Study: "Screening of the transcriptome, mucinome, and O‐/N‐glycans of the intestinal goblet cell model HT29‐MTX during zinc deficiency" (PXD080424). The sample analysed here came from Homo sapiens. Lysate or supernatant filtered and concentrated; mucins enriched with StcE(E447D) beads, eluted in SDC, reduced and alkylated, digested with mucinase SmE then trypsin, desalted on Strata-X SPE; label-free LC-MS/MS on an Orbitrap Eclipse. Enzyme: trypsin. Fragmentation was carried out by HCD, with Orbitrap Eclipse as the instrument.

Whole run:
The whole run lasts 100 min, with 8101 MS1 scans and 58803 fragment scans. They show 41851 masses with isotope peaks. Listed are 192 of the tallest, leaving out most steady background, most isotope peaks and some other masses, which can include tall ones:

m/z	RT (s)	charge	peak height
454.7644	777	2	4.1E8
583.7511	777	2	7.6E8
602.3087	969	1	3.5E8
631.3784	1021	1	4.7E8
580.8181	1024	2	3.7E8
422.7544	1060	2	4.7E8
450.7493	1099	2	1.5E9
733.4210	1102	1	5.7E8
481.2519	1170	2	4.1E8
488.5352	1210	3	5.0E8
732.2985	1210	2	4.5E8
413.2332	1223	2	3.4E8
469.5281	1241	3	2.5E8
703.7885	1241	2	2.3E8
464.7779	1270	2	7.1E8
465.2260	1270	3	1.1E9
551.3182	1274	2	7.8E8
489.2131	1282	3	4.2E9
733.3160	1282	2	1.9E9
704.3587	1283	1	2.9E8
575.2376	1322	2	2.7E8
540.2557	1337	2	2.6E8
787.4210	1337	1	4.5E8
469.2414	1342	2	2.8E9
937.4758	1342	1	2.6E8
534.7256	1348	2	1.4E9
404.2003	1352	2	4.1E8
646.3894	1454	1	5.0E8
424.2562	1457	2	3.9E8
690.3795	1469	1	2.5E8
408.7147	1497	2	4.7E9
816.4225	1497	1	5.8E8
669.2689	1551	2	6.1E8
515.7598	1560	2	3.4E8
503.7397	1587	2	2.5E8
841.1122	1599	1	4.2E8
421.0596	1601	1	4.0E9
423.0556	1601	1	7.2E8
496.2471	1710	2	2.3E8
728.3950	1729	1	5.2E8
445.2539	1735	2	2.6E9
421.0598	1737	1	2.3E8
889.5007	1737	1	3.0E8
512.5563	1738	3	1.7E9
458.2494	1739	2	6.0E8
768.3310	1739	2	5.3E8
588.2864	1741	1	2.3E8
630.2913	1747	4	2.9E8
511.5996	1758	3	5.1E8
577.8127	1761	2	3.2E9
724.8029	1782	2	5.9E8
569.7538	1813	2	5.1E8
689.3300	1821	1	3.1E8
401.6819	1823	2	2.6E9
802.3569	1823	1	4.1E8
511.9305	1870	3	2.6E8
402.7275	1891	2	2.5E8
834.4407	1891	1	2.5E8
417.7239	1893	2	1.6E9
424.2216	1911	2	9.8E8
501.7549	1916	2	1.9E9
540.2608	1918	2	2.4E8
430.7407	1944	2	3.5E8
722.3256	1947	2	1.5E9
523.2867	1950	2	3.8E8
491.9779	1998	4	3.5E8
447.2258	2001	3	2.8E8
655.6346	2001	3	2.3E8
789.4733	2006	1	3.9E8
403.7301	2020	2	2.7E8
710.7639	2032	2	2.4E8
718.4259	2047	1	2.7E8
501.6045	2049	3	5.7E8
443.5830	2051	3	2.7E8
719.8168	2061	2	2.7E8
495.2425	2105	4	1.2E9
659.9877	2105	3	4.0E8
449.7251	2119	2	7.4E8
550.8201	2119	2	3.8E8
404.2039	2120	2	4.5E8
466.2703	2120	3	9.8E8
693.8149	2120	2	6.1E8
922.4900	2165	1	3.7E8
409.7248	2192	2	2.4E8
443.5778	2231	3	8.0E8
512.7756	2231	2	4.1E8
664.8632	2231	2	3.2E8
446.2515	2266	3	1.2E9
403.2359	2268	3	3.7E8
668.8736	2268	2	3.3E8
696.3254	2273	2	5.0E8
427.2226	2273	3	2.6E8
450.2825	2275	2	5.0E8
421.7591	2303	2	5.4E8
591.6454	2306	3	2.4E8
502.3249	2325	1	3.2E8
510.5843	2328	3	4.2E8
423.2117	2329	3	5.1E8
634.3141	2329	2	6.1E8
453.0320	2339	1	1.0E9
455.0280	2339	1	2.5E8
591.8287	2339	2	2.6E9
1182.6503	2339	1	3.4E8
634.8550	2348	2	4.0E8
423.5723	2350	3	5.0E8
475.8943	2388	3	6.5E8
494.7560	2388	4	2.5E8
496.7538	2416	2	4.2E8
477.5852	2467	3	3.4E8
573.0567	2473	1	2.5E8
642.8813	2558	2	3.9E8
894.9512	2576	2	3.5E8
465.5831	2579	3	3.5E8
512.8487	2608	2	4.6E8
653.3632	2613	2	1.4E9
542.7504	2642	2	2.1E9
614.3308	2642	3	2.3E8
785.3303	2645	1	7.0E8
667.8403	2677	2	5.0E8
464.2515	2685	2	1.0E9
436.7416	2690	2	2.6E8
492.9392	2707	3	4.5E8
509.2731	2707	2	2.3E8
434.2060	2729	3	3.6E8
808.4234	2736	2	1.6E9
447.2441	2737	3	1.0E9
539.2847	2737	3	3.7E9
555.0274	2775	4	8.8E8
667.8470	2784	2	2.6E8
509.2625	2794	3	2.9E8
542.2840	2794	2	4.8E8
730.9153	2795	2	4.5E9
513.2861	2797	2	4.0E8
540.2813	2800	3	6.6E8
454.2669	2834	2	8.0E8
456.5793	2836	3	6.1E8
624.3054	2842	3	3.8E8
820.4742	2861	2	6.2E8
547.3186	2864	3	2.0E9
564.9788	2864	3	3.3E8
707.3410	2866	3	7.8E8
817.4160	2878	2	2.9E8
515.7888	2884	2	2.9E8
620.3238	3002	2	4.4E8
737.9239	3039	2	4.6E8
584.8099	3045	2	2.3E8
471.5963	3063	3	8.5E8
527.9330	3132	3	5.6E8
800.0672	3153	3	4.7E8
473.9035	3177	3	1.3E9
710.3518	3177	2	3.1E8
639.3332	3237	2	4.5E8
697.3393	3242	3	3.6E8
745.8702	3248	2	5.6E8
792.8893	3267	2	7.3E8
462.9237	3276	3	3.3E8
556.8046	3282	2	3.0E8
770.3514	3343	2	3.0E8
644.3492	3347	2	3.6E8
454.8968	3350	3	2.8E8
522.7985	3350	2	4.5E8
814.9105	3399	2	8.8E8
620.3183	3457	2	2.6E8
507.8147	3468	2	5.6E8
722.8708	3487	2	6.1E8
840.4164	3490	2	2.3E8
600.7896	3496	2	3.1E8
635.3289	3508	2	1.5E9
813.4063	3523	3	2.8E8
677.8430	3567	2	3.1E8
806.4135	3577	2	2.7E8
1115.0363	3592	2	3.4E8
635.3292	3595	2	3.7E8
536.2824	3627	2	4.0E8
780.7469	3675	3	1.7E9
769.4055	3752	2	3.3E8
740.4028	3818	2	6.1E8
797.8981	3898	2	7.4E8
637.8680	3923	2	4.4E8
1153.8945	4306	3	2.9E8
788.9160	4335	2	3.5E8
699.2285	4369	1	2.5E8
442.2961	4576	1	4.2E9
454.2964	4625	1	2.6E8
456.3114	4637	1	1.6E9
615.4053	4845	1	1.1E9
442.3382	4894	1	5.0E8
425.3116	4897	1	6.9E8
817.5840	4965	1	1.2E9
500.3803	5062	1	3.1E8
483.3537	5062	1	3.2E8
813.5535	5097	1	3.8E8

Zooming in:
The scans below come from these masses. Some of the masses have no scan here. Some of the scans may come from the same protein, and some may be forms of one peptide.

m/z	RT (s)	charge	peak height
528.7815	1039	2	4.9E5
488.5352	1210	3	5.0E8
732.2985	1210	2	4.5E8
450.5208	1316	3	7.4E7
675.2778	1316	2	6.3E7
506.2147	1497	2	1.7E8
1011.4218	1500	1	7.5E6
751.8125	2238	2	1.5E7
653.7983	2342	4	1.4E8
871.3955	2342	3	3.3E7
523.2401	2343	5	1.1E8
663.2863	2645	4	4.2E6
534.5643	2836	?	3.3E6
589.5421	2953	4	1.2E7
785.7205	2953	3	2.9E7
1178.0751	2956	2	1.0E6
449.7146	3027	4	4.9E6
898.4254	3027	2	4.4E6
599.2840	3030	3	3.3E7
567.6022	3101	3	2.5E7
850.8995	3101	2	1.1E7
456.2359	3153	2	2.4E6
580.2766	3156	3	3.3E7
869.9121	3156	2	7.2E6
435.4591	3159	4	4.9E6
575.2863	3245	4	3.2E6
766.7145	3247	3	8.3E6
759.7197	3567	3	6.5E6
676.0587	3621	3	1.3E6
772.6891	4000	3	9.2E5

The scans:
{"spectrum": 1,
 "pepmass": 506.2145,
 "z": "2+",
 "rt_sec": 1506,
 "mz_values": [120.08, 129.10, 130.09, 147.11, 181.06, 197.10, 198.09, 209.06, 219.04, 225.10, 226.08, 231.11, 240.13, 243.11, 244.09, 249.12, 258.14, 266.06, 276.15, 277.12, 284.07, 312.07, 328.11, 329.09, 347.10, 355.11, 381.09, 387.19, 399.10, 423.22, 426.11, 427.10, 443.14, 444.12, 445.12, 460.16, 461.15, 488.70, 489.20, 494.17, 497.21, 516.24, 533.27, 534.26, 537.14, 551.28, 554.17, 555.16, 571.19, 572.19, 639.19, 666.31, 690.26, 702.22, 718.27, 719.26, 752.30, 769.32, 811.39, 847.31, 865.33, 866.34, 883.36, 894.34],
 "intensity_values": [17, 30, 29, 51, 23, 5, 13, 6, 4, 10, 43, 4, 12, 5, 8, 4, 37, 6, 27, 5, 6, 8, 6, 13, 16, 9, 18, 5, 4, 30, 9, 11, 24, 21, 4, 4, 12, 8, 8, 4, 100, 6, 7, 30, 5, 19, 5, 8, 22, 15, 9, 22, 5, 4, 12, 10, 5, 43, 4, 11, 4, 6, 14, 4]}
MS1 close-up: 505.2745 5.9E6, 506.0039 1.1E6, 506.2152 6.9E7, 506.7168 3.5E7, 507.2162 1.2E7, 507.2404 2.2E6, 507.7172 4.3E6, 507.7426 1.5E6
ID: QNCDQFEK, probability 99%
Peak assignments: y1 = 147.11; y2 = 276.15; y3 = 423.22; y4 = 551.28; y5 = 666.31; y6 = 769.32; y7 = 883.36; b2 = 243.11; b4 = 461.15; y1-H2O = 129.10; y1-NH3 = 130.09; y2-H2O = 258.14; y4-H2O = 533.27; y4-NH3 = 534.26; y6-NH3 = 752.30; y7-NH3 = 866.34; b2-H2O = 225.10; b2-NH3 = 226.08; b3-H2O = 328.11; b3-NH3 = 329.09; b4-H2O = 443.14; b4-NH3 = 444.12; b5-H2O = 571.19; b6-H2O = 718.27; b7-H2O = 847.31; prec-H2O++ = 497.21; internal-CD = 219.04; internal-CDQ = 347.10; internal-CDQF = 494.17; immonium F = 120.08

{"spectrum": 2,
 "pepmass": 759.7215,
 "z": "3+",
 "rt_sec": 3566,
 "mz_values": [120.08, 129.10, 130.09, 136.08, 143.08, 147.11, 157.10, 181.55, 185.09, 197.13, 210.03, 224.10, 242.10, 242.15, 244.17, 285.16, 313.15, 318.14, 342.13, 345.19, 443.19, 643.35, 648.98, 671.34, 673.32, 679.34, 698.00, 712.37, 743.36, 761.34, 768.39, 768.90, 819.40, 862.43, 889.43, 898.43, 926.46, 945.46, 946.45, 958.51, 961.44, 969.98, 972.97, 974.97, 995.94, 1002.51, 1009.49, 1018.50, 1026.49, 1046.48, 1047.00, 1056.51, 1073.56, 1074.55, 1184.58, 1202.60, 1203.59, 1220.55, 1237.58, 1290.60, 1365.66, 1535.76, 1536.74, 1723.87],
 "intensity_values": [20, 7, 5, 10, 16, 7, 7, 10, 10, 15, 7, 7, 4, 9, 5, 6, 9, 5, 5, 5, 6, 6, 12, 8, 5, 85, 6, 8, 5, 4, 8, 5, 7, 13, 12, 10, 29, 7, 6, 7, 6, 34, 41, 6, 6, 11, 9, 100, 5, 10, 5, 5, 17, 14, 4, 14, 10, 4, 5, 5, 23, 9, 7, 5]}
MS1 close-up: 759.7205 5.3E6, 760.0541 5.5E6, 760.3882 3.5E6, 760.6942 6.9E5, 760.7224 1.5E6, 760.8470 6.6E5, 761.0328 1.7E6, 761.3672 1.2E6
ID: AAVPSGASTGIYEALELRDNDK, probability 99%
Peak assignments: y1 = 147.11; y7 = 889.43; y8 = 1002.51; y9 = 1073.56; y10 = 1202.60; y11 = 1365.66; y13 = 1535.76; y13++ = 768.39; y15 = 1723.87; y15++ = 862.43; y17++ = 926.46; y18++ = 969.98; y19++ = 1018.50; b2 = 143.08; b3 = 242.15; y1-H2O = 129.10; y1-NH3 = 130.09; y6-NH3 = 743.36; y10-H2O = 1184.58; y19-H2O++ = 1009.49; internal-PS-CO = 157.10; internal-PS = 185.09; internal-VP = 197.13; internal-PSGA = 313.15; immonium Y = 136.08

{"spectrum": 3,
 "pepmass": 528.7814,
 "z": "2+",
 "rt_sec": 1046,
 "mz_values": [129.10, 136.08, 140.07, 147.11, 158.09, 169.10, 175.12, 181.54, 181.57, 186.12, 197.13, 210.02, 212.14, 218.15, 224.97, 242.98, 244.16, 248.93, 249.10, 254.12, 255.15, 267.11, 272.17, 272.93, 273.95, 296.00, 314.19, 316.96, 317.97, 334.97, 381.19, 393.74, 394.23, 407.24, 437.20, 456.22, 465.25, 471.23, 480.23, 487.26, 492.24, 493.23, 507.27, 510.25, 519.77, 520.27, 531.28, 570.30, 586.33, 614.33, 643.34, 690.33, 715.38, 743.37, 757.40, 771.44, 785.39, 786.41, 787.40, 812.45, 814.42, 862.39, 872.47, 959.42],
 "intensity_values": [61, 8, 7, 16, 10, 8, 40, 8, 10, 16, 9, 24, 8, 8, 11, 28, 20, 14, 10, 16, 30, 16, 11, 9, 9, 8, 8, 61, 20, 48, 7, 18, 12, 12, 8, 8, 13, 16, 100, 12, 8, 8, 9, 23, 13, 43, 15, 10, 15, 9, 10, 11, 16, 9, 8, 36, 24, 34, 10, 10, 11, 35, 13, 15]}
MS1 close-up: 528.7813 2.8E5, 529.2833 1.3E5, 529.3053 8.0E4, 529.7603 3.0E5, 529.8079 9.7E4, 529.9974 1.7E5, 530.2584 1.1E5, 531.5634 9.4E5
ID: NRAEVSQPR, probability 99%
Peak assignments: y1 = 175.12; y2 = 272.17; y4 = 487.26; y5 = 586.33; y6 = 715.38; y7 = 786.41; b4 = 471.23; b5 = 570.30; b7 = 785.39; y1-NH3 = 158.09; y2-NH3 = 255.15; b2-NH3 = 254.12; prec-H2O++ = 519.77

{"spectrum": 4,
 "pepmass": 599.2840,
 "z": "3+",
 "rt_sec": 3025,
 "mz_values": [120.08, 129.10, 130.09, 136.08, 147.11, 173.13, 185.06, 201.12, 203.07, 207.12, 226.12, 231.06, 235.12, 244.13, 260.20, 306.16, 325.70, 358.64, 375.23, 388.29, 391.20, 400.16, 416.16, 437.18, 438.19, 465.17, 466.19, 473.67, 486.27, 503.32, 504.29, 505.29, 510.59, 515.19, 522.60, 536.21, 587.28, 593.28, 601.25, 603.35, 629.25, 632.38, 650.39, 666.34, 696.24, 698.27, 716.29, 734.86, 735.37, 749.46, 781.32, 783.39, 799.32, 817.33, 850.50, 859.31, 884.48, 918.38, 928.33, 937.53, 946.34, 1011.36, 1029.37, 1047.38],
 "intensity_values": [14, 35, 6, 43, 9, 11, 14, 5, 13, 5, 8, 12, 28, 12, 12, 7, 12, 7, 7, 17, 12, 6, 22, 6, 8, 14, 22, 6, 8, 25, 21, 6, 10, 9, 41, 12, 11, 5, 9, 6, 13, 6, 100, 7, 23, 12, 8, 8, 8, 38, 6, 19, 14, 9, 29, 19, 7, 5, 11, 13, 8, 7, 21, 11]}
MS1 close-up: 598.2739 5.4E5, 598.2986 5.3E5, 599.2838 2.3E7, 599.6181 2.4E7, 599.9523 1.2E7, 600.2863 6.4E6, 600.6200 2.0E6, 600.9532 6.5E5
ID: DDPHAC(cam)YSTVFDKLK, probability 99%
Peak assignments: y1 = 147.11; y2 = 260.20; y3 = 388.29; y4 = 503.32; y5 = 650.39; y5++ = 325.70; y6 = 749.46; y6++ = 375.23; y7 = 850.50; y8 = 937.53; y11++ = 666.34; y12++ = 734.86; y13++ = 783.39; y13+++ = 522.60; b2 = 231.06; b4 = 465.17; b5 = 536.21; b6 = 696.24; b7 = 859.31; b8 = 946.34; b8++ = 473.67; b9 = 1047.38; y1-H2O = 129.10; y1-NH3 = 130.09; y5-H2O = 632.38; b8-H2O = 928.33; b9-H2O = 1029.37; b9-H2O++ = 515.19; a2 = 203.07; a4 = 437.18; prec-H2O+++ = 593.28; internal-TV-CO = 173.13; internal-TV = 201.12; internal-PH-CO = 207.12; internal-PH = 235.12; internal-DK = 244.13; internal-PHA = 306.16; internal-FDK = 391.20; internal-PHAC(cam) = 466.19; internal-PHAC(cam)Y = 629.25; internal-PHAC(cam)YS = 716.29; immonium F = 120.08; immonium Y = 136.08; y12++ M+1 = 735.37

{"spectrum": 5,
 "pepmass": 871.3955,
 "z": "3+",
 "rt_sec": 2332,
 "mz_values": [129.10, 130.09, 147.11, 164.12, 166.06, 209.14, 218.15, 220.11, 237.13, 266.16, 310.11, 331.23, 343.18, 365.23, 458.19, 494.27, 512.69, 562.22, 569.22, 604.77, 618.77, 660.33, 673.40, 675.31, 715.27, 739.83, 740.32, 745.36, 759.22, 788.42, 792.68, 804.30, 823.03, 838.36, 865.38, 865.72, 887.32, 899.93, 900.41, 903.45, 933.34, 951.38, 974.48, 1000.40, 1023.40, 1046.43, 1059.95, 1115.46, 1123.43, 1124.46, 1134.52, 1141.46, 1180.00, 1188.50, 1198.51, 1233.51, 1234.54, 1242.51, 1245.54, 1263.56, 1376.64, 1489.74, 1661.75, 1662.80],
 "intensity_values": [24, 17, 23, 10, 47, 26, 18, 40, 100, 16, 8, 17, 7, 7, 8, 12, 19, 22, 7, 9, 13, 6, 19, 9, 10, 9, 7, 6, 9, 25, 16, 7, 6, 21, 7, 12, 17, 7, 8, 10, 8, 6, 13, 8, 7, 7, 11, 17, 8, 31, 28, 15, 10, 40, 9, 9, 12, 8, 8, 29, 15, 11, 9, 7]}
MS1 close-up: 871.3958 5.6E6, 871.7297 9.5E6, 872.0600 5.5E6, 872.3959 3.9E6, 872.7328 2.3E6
ID: VHKEC(cam)C(cam)HGDLLEC(cam)ADDRADLAK, probability 99%
Peak assignments: y1 = 147.11; y2 = 218.15; y3 = 331.23; y6 = 673.40; y7 = 788.42; y8 = 903.45; y9 = 974.48; y10 = 1134.52; y11 = 1263.56; y12 = 1376.64; y13 = 1489.74; y13++ = 745.36; y15 = 1661.75; y16++ = 899.93; y18++ = 1059.95; y19++ = 1124.46; y20++ = 1188.50; y20+++ = 792.68; y21+++ = 838.36; b2 = 237.13; b3 = 365.23; b4 = 494.27; b7 = 951.38; b9 = 1123.43; b9++ = 562.22; b10++ = 618.77; b11++ = 675.31; b12++ = 739.83; b19++ = 1141.46; y1-H2O = 129.10; y1-NH3 = 130.09; y11-H2O = 1245.54; y19-H2O++ = 1115.46; y20-NH3++ = 1180.00; a2 = 209.14; prec-H2O+++ = 865.38; prec-NH3+++ = 865.72; internal-HK = 266.16; internal-HGD = 310.11; internal-ADDR = 458.19

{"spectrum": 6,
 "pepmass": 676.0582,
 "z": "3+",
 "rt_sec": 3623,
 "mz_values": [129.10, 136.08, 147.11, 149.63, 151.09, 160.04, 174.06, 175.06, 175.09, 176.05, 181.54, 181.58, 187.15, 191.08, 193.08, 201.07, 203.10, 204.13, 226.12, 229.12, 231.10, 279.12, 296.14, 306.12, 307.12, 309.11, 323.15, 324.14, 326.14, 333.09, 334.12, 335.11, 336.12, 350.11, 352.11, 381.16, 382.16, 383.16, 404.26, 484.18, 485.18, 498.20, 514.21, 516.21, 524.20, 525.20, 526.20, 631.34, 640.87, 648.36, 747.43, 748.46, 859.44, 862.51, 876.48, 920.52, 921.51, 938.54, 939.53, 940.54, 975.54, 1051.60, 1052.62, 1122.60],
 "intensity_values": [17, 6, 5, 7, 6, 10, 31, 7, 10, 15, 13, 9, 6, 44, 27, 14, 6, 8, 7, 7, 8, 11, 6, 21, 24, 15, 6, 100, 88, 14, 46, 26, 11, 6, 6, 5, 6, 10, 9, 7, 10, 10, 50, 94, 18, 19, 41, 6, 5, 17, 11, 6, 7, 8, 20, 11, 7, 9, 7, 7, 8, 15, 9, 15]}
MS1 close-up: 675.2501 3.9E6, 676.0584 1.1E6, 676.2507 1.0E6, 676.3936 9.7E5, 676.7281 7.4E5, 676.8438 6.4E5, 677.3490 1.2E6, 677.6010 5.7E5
ID: KVPQVSTPTLVEVSR(cit)SLGK, probability 35%
Peak assignments: y1 = 147.11; y2 = 204.13; y4 = 404.26; y6 = 648.36; y7 = 747.43; y8 = 876.48; y9 = 975.54; b9 = 938.54; b10 = 1051.60; b18++ = 940.54; y1-H2O = 129.10; y6-NH3 = 631.34; y8-NH3 = 859.44; b9-H2O = 920.52; b9-NH3 = 921.51

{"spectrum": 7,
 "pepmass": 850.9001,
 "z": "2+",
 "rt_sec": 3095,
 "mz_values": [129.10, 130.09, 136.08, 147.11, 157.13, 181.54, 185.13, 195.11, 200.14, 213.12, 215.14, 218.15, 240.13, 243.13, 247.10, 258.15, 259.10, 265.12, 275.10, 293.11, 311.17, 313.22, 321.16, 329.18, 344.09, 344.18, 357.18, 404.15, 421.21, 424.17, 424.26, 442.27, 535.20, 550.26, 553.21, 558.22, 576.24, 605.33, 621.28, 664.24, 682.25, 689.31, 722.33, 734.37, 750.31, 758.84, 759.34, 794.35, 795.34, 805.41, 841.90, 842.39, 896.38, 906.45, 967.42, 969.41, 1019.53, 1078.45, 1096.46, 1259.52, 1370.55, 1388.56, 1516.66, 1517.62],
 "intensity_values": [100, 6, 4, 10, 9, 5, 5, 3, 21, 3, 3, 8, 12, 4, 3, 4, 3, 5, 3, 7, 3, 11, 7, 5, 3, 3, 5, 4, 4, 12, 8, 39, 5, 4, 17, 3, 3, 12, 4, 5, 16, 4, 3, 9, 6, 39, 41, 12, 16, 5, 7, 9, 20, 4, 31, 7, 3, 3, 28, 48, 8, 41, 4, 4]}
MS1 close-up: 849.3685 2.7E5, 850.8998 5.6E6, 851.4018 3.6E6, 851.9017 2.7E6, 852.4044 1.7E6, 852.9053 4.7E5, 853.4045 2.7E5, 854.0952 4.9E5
ID: LAKEYEATLEECCAK, probability 99%
Peak assignments: y1 = 147.11; y2 = 218.15; y3 = 321.16; y4 = 424.17; y5 = 553.21; y6 = 682.25; y7 = 795.34; y8 = 896.38; y9 = 967.42; y10 = 1096.46; y11 = 1259.52; y12 = 1388.56; y13 = 1516.66; y13++ = 758.84; y14++ = 794.35; b2 = 185.13; b3 = 313.22; b4 = 442.27; b5 = 605.33; b6 = 734.37; b7 = 805.41; b8 = 906.45; b9 = 1019.53; y1-H2O = 129.10; y1-NH3 = 130.09; y2-H2O = 200.14; y5-H2O = 535.20; y6-H2O = 664.24; y10-H2O = 1078.45; y12-H2O = 1370.55; y13-NH3++ = 750.31; b4-H2O = 424.26; a2 = 157.13; prec-H2O++ = 841.90; prec-NH3++ = 842.39; internal-KE-H2O = 240.13; internal-LE = 243.13; internal-KE = 258.15; internal-EY-CO = 265.12; internal-EY-H2O = 275.10; internal-EY = 293.11; internal-AKE-H2O = 311.17; internal-AKE = 329.18; internal-TLE = 344.18; internal-KEY = 421.21; immonium Y = 136.08; y13++ M+1 = 759.34

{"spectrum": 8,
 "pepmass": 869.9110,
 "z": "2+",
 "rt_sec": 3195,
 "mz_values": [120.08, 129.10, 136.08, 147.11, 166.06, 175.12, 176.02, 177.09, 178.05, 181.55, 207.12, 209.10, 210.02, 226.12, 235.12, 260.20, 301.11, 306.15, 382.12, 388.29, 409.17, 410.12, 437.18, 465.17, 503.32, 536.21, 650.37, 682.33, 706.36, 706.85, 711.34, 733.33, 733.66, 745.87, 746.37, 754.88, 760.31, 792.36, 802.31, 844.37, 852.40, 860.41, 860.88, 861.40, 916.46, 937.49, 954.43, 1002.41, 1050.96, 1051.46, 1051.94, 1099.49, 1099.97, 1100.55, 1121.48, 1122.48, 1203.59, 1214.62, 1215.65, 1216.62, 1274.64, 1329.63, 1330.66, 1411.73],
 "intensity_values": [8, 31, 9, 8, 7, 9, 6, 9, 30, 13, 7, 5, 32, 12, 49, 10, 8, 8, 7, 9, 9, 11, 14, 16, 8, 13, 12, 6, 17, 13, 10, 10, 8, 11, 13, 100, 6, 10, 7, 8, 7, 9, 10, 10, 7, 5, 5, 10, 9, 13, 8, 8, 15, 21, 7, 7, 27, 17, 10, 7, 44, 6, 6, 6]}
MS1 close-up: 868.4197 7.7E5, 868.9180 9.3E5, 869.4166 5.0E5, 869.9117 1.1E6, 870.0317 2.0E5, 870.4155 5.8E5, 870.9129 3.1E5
Relative to scan 4, this peptide measures about 57.02 Da lighter. The peaks in common include scan 4's b4, b5, y1, y2, y3 and y4. Moved by the same mass, divided by the ion's charge: that scan's y12++ to 706.36, y13++ to 754.88.
ID: DDPHACYSTVFDKLK, probability 99%
Peak assignments: y1 = 147.11; y2 = 260.20; y3 = 388.29; y4 = 503.32; y10 = 1203.59; y11 = 1274.64; y12 = 1411.73; y12++ = 706.36; y13++ = 754.88; b4 = 465.17; b5 = 536.21; y1-H2O = 129.10; y13-H2O++ = 745.87; y13-NH3++ = 746.37; a4 = 437.18; prec-NH3++ = 861.40; internal-PHA = 306.15; immonium F = 120.08; immonium Y = 136.08

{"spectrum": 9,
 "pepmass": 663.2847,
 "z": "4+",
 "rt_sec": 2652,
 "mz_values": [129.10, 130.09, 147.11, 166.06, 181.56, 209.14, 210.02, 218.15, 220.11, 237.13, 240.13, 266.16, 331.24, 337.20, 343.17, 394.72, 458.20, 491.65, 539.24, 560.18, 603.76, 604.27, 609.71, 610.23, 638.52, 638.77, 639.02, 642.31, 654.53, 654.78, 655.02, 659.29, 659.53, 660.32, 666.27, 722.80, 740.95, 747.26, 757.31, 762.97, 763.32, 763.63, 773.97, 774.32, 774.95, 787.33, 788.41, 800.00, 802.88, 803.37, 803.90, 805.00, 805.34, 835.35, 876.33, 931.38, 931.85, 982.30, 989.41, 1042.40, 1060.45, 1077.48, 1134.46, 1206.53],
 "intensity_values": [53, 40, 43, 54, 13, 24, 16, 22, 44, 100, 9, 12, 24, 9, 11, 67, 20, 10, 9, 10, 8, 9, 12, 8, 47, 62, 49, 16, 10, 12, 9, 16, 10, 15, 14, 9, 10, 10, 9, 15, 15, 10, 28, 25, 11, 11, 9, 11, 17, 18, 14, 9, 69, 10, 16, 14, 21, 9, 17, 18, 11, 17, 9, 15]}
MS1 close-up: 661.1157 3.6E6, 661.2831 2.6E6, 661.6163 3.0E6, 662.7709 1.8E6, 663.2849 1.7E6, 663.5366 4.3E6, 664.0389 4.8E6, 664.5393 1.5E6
ID: VHKEC(cam)C(cam)HGDLLEC(cam)ADDRADLAK + a calcium ion in place of two protons (+37.947 Da) (site open), probability 40%
Peak assignments: y1 = 147.11; y2 = 218.15; y3 = 331.24; y6++ = 337.20; y7 = 788.41; y7++ = 394.72; y14++ = 802.88; y20+++ = 805.34; y21++++ = 638.52; b2 = 237.13; b15++ = 931.85; b19+++ = 773.97; b21+++ = 835.35; y1-H2O = 129.10; y1-NH3 = 130.09; y19-H2O++ = 1134.46; a2 = 209.14; internal-DRA = 343.17; internal-ADDR = 458.20; y21++++ M+1 = 638.77; y21++++ M+2 = 639.02

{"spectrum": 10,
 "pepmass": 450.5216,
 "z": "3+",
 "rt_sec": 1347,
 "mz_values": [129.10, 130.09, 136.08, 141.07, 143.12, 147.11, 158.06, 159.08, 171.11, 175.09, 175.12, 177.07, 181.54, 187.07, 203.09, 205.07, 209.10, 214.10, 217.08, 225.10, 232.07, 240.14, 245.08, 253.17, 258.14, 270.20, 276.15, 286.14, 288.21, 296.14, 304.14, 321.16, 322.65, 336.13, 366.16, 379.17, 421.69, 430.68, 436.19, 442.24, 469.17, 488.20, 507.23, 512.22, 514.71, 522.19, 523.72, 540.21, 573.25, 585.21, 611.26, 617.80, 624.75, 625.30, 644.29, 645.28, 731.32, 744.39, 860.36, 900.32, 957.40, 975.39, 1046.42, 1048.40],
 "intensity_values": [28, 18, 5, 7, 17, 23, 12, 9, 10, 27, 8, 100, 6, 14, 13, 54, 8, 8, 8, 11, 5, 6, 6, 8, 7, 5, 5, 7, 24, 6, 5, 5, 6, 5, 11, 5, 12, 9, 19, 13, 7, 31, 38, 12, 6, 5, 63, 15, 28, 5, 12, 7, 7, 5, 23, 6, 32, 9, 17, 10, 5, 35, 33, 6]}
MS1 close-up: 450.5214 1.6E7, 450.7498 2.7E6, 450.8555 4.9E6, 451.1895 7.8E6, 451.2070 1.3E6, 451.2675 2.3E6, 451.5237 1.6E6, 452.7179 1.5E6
ID: TCVADESHAGCEK, probability 99%
Peak assignments: y1 = 147.11; y2 = 276.15; y3 = 379.17; y4 = 436.19; y5 = 507.23; y6 = 644.29; y6++ = 322.65; y7 = 731.32; y7++ = 366.16; y8 = 860.36; y8++ = 430.68; y9 = 975.39; y9++ = 488.20; y10 = 1046.42; y10++ = 523.72; y11++ = 573.25; y12++ = 624.75; b2 = 205.07; b3 = 304.14; y1-H2O = 129.10; y1-NH3 = 130.09; y2-H2O = 258.14; y10-H2O++ = 514.71; a2 = 177.07; internal-VA-CO = 143.12; internal-AD-CO = 159.08; internal-VA = 171.11; internal-CV-CO = 175.09; internal-AD = 187.07; internal-CV = 203.09; internal-HA = 209.10; internal-ES = 217.08; internal-SH = 225.10; internal-AGC = 232.07; internal-DE = 245.08; internal-VAD = 286.14; internal-SHA = 296.14; internal-DESH = 469.17

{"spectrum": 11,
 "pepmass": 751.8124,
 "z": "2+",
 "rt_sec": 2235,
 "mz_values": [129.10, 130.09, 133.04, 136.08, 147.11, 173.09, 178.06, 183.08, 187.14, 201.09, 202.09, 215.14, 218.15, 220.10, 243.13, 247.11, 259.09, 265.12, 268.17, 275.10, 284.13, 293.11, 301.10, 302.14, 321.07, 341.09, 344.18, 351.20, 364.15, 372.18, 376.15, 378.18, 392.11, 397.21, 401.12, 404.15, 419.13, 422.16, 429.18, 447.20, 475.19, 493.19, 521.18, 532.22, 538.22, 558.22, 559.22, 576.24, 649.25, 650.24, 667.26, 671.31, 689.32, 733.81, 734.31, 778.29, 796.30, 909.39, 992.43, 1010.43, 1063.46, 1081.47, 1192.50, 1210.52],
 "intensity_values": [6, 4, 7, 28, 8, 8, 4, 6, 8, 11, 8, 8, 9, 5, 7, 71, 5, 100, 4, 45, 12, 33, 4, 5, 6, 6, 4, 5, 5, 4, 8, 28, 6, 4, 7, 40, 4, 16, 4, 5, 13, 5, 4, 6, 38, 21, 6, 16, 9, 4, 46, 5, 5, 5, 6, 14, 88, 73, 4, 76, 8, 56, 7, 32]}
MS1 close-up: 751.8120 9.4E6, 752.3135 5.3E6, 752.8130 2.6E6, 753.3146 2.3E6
ID: EYEATLEEC(cam)C(cam)AK, probability 99%
Peak assignments: y1 = 147.11; y2 = 218.15; y3 = 378.18; y4 = 538.22; y5 = 667.26; y6 = 796.30; y7 = 909.39; y8 = 1010.43; y9 = 1081.47; y10 = 1210.52; b2 = 293.11; b3 = 422.16; b4 = 493.19; y1-H2O = 129.10; y1-NH3 = 130.09; y5-H2O = 649.25; y5-NH3 = 650.24; y6-H2O = 778.29; y8-H2O = 992.43; y9-H2O = 1063.46; y10-H2O = 1192.50; b2-H2O = 275.10; b3-H2O = 404.15; b4-H2O = 475.19; b5-H2O = 576.24; b6-H2O = 689.32; a2 = 265.12; internal-AT = 173.09; internal-EA-H2O = 183.08; internal-TL-CO = 187.14; internal-EA = 201.09; internal-TL = 215.14; internal-LE = 243.13; internal-EE = 259.09; internal-EAT-H2O = 284.13; internal-EAT = 302.14; internal-C(cam)C(cam) = 321.07; internal-TLE = 344.18; internal-YEA = 364.15; internal-LEE = 372.18; internal-EEC(cam)-H2O = 401.12; internal-EEC(cam) = 419.13; immonium C(cam) = 133.04; immonium Y = 136.08

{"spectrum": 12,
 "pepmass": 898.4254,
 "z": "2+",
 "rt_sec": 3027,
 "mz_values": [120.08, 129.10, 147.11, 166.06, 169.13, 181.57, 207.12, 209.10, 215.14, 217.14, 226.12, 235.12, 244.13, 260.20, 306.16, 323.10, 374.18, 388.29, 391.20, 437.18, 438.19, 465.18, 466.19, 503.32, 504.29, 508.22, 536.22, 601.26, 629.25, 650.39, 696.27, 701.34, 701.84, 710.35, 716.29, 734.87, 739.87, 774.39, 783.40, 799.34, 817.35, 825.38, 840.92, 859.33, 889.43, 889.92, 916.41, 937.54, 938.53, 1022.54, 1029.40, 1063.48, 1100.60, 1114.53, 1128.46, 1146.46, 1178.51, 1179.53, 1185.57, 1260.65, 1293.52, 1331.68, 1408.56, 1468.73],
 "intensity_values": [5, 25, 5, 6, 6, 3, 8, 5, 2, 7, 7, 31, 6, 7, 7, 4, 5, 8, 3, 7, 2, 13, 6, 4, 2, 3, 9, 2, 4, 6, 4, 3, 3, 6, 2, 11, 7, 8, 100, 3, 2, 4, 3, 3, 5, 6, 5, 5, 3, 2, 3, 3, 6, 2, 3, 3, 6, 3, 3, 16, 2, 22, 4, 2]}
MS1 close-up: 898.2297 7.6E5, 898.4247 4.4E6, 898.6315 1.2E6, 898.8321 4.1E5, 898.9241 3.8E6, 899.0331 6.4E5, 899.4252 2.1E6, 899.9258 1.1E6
Same neutral mass as scan 4, in a different charge state and at about the same time. Shared peaks include scan 4's y1, y2, y3, y4, y5, y8, y12++ and y13++.
ID: DDPHAC(cam)YSTVFDKLK, probability 99%
Peak assignments: y1 = 147.11; y2 = 260.20; y3 = 388.29; y4 = 503.32; y5 = 650.39; y8 = 937.54; y9 = 1100.60; y10 = 1260.65; y11 = 1331.68; y12 = 1468.73; y12++ = 734.87; y13++ = 783.40; y14++ = 840.92; b4 = 465.18; b5 = 536.22; b7 = 859.33; b10 = 1146.46; b11 = 1293.52; b12 = 1408.56; b14++ = 825.38; y13-H2O++ = 774.39; b9-H2O = 1029.40; b10-H2O = 1128.46; a4 = 437.18; a5 = 508.22; prec-H2O++ = 889.43; prec-NH3++ = 889.92; internal-PH-CO = 207.12; internal-PH = 235.12; internal-DK = 244.13; internal-PHA = 306.16; internal-PHAC(cam) = 466.19; internal-FDKL = 504.29; internal-PHAC(cam)Y = 629.25; internal-PHAC(cam)YS = 716.29; immonium F = 120.08

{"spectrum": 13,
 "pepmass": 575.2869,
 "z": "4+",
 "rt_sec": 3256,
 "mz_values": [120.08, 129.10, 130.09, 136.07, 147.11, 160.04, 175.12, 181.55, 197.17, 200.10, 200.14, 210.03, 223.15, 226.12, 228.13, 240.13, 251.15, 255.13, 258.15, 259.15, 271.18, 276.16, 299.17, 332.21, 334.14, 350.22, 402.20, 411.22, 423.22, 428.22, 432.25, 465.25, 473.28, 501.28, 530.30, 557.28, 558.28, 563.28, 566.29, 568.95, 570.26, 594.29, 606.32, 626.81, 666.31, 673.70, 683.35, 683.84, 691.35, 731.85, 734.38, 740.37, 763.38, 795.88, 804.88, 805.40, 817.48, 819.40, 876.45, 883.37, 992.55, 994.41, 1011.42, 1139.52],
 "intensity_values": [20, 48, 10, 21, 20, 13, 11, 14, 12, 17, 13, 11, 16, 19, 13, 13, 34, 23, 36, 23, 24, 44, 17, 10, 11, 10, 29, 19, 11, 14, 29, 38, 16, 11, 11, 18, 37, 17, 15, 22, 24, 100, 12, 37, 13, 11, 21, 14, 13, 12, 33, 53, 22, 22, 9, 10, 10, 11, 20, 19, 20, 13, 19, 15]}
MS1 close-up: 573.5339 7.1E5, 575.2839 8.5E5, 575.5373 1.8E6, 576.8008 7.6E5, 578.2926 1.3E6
Compared with scan 1, the neutral mass is about 1286.70 Da heavier. Recurring here: scan 1's y1, y2, y3, y5 and y7.
ID: HLVDEPQNLIKQNCDQFEK, probability 99%
Peak assignments: y1 = 147.11; y2 = 276.16; y3 = 423.22; y5 = 666.31; y7 = 883.37; y8 = 1011.42; y9 = 1139.52; y9++ = 570.26; y10++ = 626.81; y11++ = 683.35; y12++ = 740.37; y14+++ = 568.95; b2 = 251.15; b3 = 350.22; b4 = 465.25; b5 = 594.29; b6 = 691.35; b7 = 819.40; y1-H2O = 129.10; y1-NH3 = 130.09; y2-H2O = 258.15; y12-NH3++ = 731.85; y13-NH3++ = 795.88; b3-H2O = 332.21; a2 = 223.15; a5 = 566.29; internal-NL-CO = 200.14; internal-PQ = 226.12; internal-NL = 228.13; immonium F = 120.08

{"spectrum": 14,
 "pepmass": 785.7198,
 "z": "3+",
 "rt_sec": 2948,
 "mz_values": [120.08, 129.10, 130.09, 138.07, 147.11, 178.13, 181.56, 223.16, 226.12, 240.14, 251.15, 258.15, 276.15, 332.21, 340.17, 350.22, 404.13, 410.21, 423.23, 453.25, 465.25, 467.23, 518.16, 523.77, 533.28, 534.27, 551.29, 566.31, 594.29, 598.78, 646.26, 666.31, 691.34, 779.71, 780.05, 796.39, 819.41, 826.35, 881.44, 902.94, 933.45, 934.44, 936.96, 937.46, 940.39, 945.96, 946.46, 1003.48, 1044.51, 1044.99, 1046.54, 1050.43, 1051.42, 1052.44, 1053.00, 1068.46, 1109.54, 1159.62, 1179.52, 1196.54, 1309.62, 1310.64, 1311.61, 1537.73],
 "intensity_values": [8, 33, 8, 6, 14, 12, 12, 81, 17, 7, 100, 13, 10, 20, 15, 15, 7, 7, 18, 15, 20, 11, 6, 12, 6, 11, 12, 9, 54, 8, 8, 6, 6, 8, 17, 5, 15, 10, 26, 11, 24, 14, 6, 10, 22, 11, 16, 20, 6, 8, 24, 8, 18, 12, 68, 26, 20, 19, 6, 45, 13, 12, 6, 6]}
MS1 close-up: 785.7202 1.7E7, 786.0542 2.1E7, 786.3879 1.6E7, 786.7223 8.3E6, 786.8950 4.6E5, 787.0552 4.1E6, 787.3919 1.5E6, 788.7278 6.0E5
Relative to scan 13, the neutral mass is about 57.02 Da heavier. Shared peaks include scan 13's b4, b5, b6, b7, y1, y2, y3 and y5. Shifted by that mass, divided by the ion's charge: scan 13's y7 to 940.39, y8 to 1068.46, y9 to 1196.54, y9++ to 598.78.
ID: HLVDEPQNLIKQNC(cam)DQFEK, probability 99%
Peak assignments: y1 = 147.11; y2 = 276.15; y3 = 423.23; y4 = 551.29; y5 = 666.31; y6 = 826.35; y7 = 940.39; y8 = 1068.46; y9 = 1196.54; y9++ = 598.78; y10 = 1309.62; y14++ = 881.44; y15++ = 945.96; y16++ = 1003.48; y17++ = 1053.00; y18++ = 1109.54; b2 = 251.15; b3 = 350.22; b4 = 465.25; b5 = 594.29; b6 = 691.34; b7 = 819.41; b7++ = 410.21; b8 = 933.45; b8++ = 467.23; b9 = 1046.54; b9++ = 523.77; b10 = 1159.62; b15++ = 902.94; y1-H2O = 129.10; y1-NH3 = 130.09; y2-H2O = 258.15; y4-H2O = 533.28; y4-NH3 = 534.27; y8-H2O = 1050.43; y8-NH3 = 1051.42; y9-NH3 = 1179.52; y15-H2O++ = 936.96; y15-NH3++ = 937.46; y17-NH3++ = 1044.51; b3-H2O = 332.21; a2 = 223.16; prec-H2O+++ = 779.71; prec-NH3+++ = 780.05; internal-PQ = 226.12; internal-PQN = 340.17; internal-C(cam)DQ = 404.13; internal-PQNL = 453.25; immonium F = 120.08; y15++ M+1 = 946.46

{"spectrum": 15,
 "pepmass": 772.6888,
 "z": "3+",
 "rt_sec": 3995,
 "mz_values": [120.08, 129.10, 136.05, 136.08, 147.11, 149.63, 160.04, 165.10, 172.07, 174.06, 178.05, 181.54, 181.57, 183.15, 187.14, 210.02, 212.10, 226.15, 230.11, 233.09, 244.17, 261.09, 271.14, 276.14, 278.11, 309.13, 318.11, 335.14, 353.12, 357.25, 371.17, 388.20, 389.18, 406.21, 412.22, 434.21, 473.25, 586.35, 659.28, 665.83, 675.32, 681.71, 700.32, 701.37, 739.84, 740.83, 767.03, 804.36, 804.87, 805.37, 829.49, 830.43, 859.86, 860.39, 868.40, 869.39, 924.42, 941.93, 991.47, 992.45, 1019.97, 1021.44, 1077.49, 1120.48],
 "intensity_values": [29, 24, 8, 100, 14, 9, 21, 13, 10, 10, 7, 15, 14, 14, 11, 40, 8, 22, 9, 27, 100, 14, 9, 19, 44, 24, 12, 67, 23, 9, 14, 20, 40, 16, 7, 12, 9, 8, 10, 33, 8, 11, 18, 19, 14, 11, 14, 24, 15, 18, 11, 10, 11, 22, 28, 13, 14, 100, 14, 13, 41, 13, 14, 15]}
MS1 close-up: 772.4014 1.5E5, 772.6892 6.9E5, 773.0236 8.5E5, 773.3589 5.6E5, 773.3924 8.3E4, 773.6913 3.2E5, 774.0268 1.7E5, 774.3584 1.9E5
ID: YNGVFQECCQAEDKGACLLPK, probability 99%
Peak assignments: y1 = 147.11; y2 = 244.17; y3 = 357.25; y8 = 829.49; y14++ = 739.84; y15++ = 804.36; y16++ = 868.40; y17++ = 941.93; y18++ = 991.47; y19++ = 1019.97; b2 = 278.11; b3 = 335.14; b4 = 434.21; y1-H2O = 129.10; y2-H2O = 226.15; b2-NH3 = 261.09; b3-NH3 = 318.11; a4 = 406.21; internal-NG = 172.07; internal-FQ = 276.14; immonium F = 120.08; immonium Y = 136.08

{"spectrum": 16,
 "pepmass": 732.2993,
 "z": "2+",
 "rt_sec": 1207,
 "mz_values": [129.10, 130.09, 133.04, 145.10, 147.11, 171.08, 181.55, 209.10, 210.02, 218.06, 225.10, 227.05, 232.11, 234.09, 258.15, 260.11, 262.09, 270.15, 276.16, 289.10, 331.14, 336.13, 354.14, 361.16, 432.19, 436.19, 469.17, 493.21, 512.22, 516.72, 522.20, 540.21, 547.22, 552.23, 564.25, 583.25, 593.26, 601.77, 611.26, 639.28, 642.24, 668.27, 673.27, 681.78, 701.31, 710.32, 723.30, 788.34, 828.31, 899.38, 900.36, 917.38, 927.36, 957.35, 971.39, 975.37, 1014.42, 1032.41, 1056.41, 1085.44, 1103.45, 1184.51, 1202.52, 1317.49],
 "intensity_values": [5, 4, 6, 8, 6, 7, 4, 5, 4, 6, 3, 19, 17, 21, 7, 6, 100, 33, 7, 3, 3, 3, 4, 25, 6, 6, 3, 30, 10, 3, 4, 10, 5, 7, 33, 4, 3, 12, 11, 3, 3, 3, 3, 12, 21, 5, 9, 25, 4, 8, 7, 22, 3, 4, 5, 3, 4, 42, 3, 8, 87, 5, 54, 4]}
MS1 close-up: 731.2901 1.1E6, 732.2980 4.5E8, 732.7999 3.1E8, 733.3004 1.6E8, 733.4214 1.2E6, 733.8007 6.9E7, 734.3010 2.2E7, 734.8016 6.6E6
Relative to scan 10, the neutral mass is about 114.04 Da heavier. Shared peaks include scan 10's y1 and y2. Moved by the same mass, divided by the ion's charge: scan 10's y3 to 493.21 (y4 here), y12++ to 681.78.
ID: TC(cam)VADESHAGC(cam)EK, probability 99%
Peak assignments: y1 = 147.11; y2 = 276.16; y3 = 436.19; y4 = 493.21; y5 = 564.25; y6 = 701.31; y7 = 788.34; y8 = 917.38; y9 = 1032.41; y9++ = 516.72; y10 = 1103.45; y10++ = 552.23; y11 = 1202.52; y11++ = 601.77; y12++ = 681.78; b2 = 262.09; b3 = 361.16; b4 = 432.19; b5 = 547.22; b8 = 900.36; b9 = 971.39; b12 = 1317.49; y1-H2O = 129.10; y1-NH3 = 130.09; y2-H2O = 258.15; y8-H2O = 899.38; y10-H2O = 1085.44; y11-H2O = 1184.51; y11-NH3++ = 593.26; y12-NH3++ = 673.27; a2 = 234.09; prec-H2O++ = 723.30; internal-HA = 209.10; internal-GC(cam) = 218.06; internal-SH = 225.10; internal-C(cam)V-CO = 232.11; internal-C(cam)V = 260.11; internal-AGC(cam) = 289.10; internal-C(cam)VA = 331.14; internal-ESH-H2O = 336.13; internal-ESH = 354.14; internal-DESH = 469.17; immonium C(cam) = 133.04

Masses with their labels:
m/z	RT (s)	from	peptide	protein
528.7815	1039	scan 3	NRAEVSQPR	UBA1
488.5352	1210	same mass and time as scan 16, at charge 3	TC(cam)VADESHAGC(cam)EK	ALB of Bos taurus, a contaminant
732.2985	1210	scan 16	TC(cam)VADESHAGC(cam)EK	ALB of Bos taurus, a contaminant
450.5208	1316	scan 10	TCVADESHAGCEK	ALB of Bos taurus, a contaminant
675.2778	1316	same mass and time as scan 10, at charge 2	TCVADESHAGCEK	ALB of Bos taurus, a contaminant
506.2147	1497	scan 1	QNCDQFEK	ALB of Bos taurus, a contaminant
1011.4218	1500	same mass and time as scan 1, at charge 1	QNCDQFEK	ALB of Bos taurus, a contaminant
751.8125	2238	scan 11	EYEATLEEC(cam)C(cam)AK	ALB of Bos taurus, a contaminant
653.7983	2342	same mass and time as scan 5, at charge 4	VHKEC(cam)C(cam)HGDLLEC(cam)ADDRADLAK	ALB of Bos taurus, a contaminant
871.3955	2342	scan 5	VHKEC(cam)C(cam)HGDLLEC(cam)ADDRADLAK	ALB of Bos taurus, a contaminant
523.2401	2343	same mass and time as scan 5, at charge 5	VHKEC(cam)C(cam)HGDLLEC(cam)ADDRADLAK	ALB of Bos taurus, a contaminant
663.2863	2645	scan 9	VHKEC(cam)C(cam)HGDLLEC(cam)ADDRADLAK, carrying a calcium ion in place of two protons (+37.947 Da) at an undetermined site (only a guess)	ALB of Bos taurus, a contaminant, if the peptide is right
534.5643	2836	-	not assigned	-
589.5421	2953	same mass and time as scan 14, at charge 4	HLVDEPQNLIKQNC(cam)DQFEK	ALB of Bos taurus, a contaminant
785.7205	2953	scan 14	HLVDEPQNLIKQNC(cam)DQFEK	ALB of Bos taurus, a contaminant
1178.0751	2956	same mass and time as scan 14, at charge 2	HLVDEPQNLIKQNC(cam)DQFEK	ALB of Bos taurus, a contaminant
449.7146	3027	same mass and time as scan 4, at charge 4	DDPHAC(cam)YSTVFDKLK	ALB of Bos taurus, a contaminant
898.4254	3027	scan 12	DDPHAC(cam)YSTVFDKLK	ALB of Bos taurus, a contaminant
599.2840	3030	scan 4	DDPHAC(cam)YSTVFDKLK	ALB of Bos taurus, a contaminant
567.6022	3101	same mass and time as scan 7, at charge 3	LAKEYEATLEECCAK	ALB of Bos taurus, a contaminant
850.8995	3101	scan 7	LAKEYEATLEECCAK	ALB of Bos taurus, a contaminant
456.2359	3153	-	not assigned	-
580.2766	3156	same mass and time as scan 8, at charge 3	DDPHACYSTVFDKLK	ALB of Bos taurus, a contaminant
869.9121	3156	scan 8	DDPHACYSTVFDKLK	ALB of Bos taurus, a contaminant
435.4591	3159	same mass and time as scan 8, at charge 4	DDPHACYSTVFDKLK	ALB of Bos taurus, a contaminant
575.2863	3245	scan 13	HLVDEPQNLIKQNCDQFEK	ALB of Bos taurus, a contaminant
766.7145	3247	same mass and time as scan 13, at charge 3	HLVDEPQNLIKQNCDQFEK	ALB of Bos taurus, a contaminant
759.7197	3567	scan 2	AAVPSGASTGIYEALELRDNDK	ENO1
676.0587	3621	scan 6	KVPQVSTPTLVEVSR(cit)SLGK (only a guess)	ALB of Bos taurus, a contaminant, if the peptide is right
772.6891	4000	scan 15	YNGVFQECCQAEDKGACLLPK	ALB of Bos taurus, a contaminant

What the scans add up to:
- Scans 1, 4, 5, 7, 8, 10, 11, 12, 13, 14, 15 and 16: 8 peptides of Albumin (ALB, P02769, Bos taurus), a common contaminant. These scans cover residues 76-88, 184-204, 264-285 and 372-420 of its 607 residues. Scans 6 and 9 may belong here too.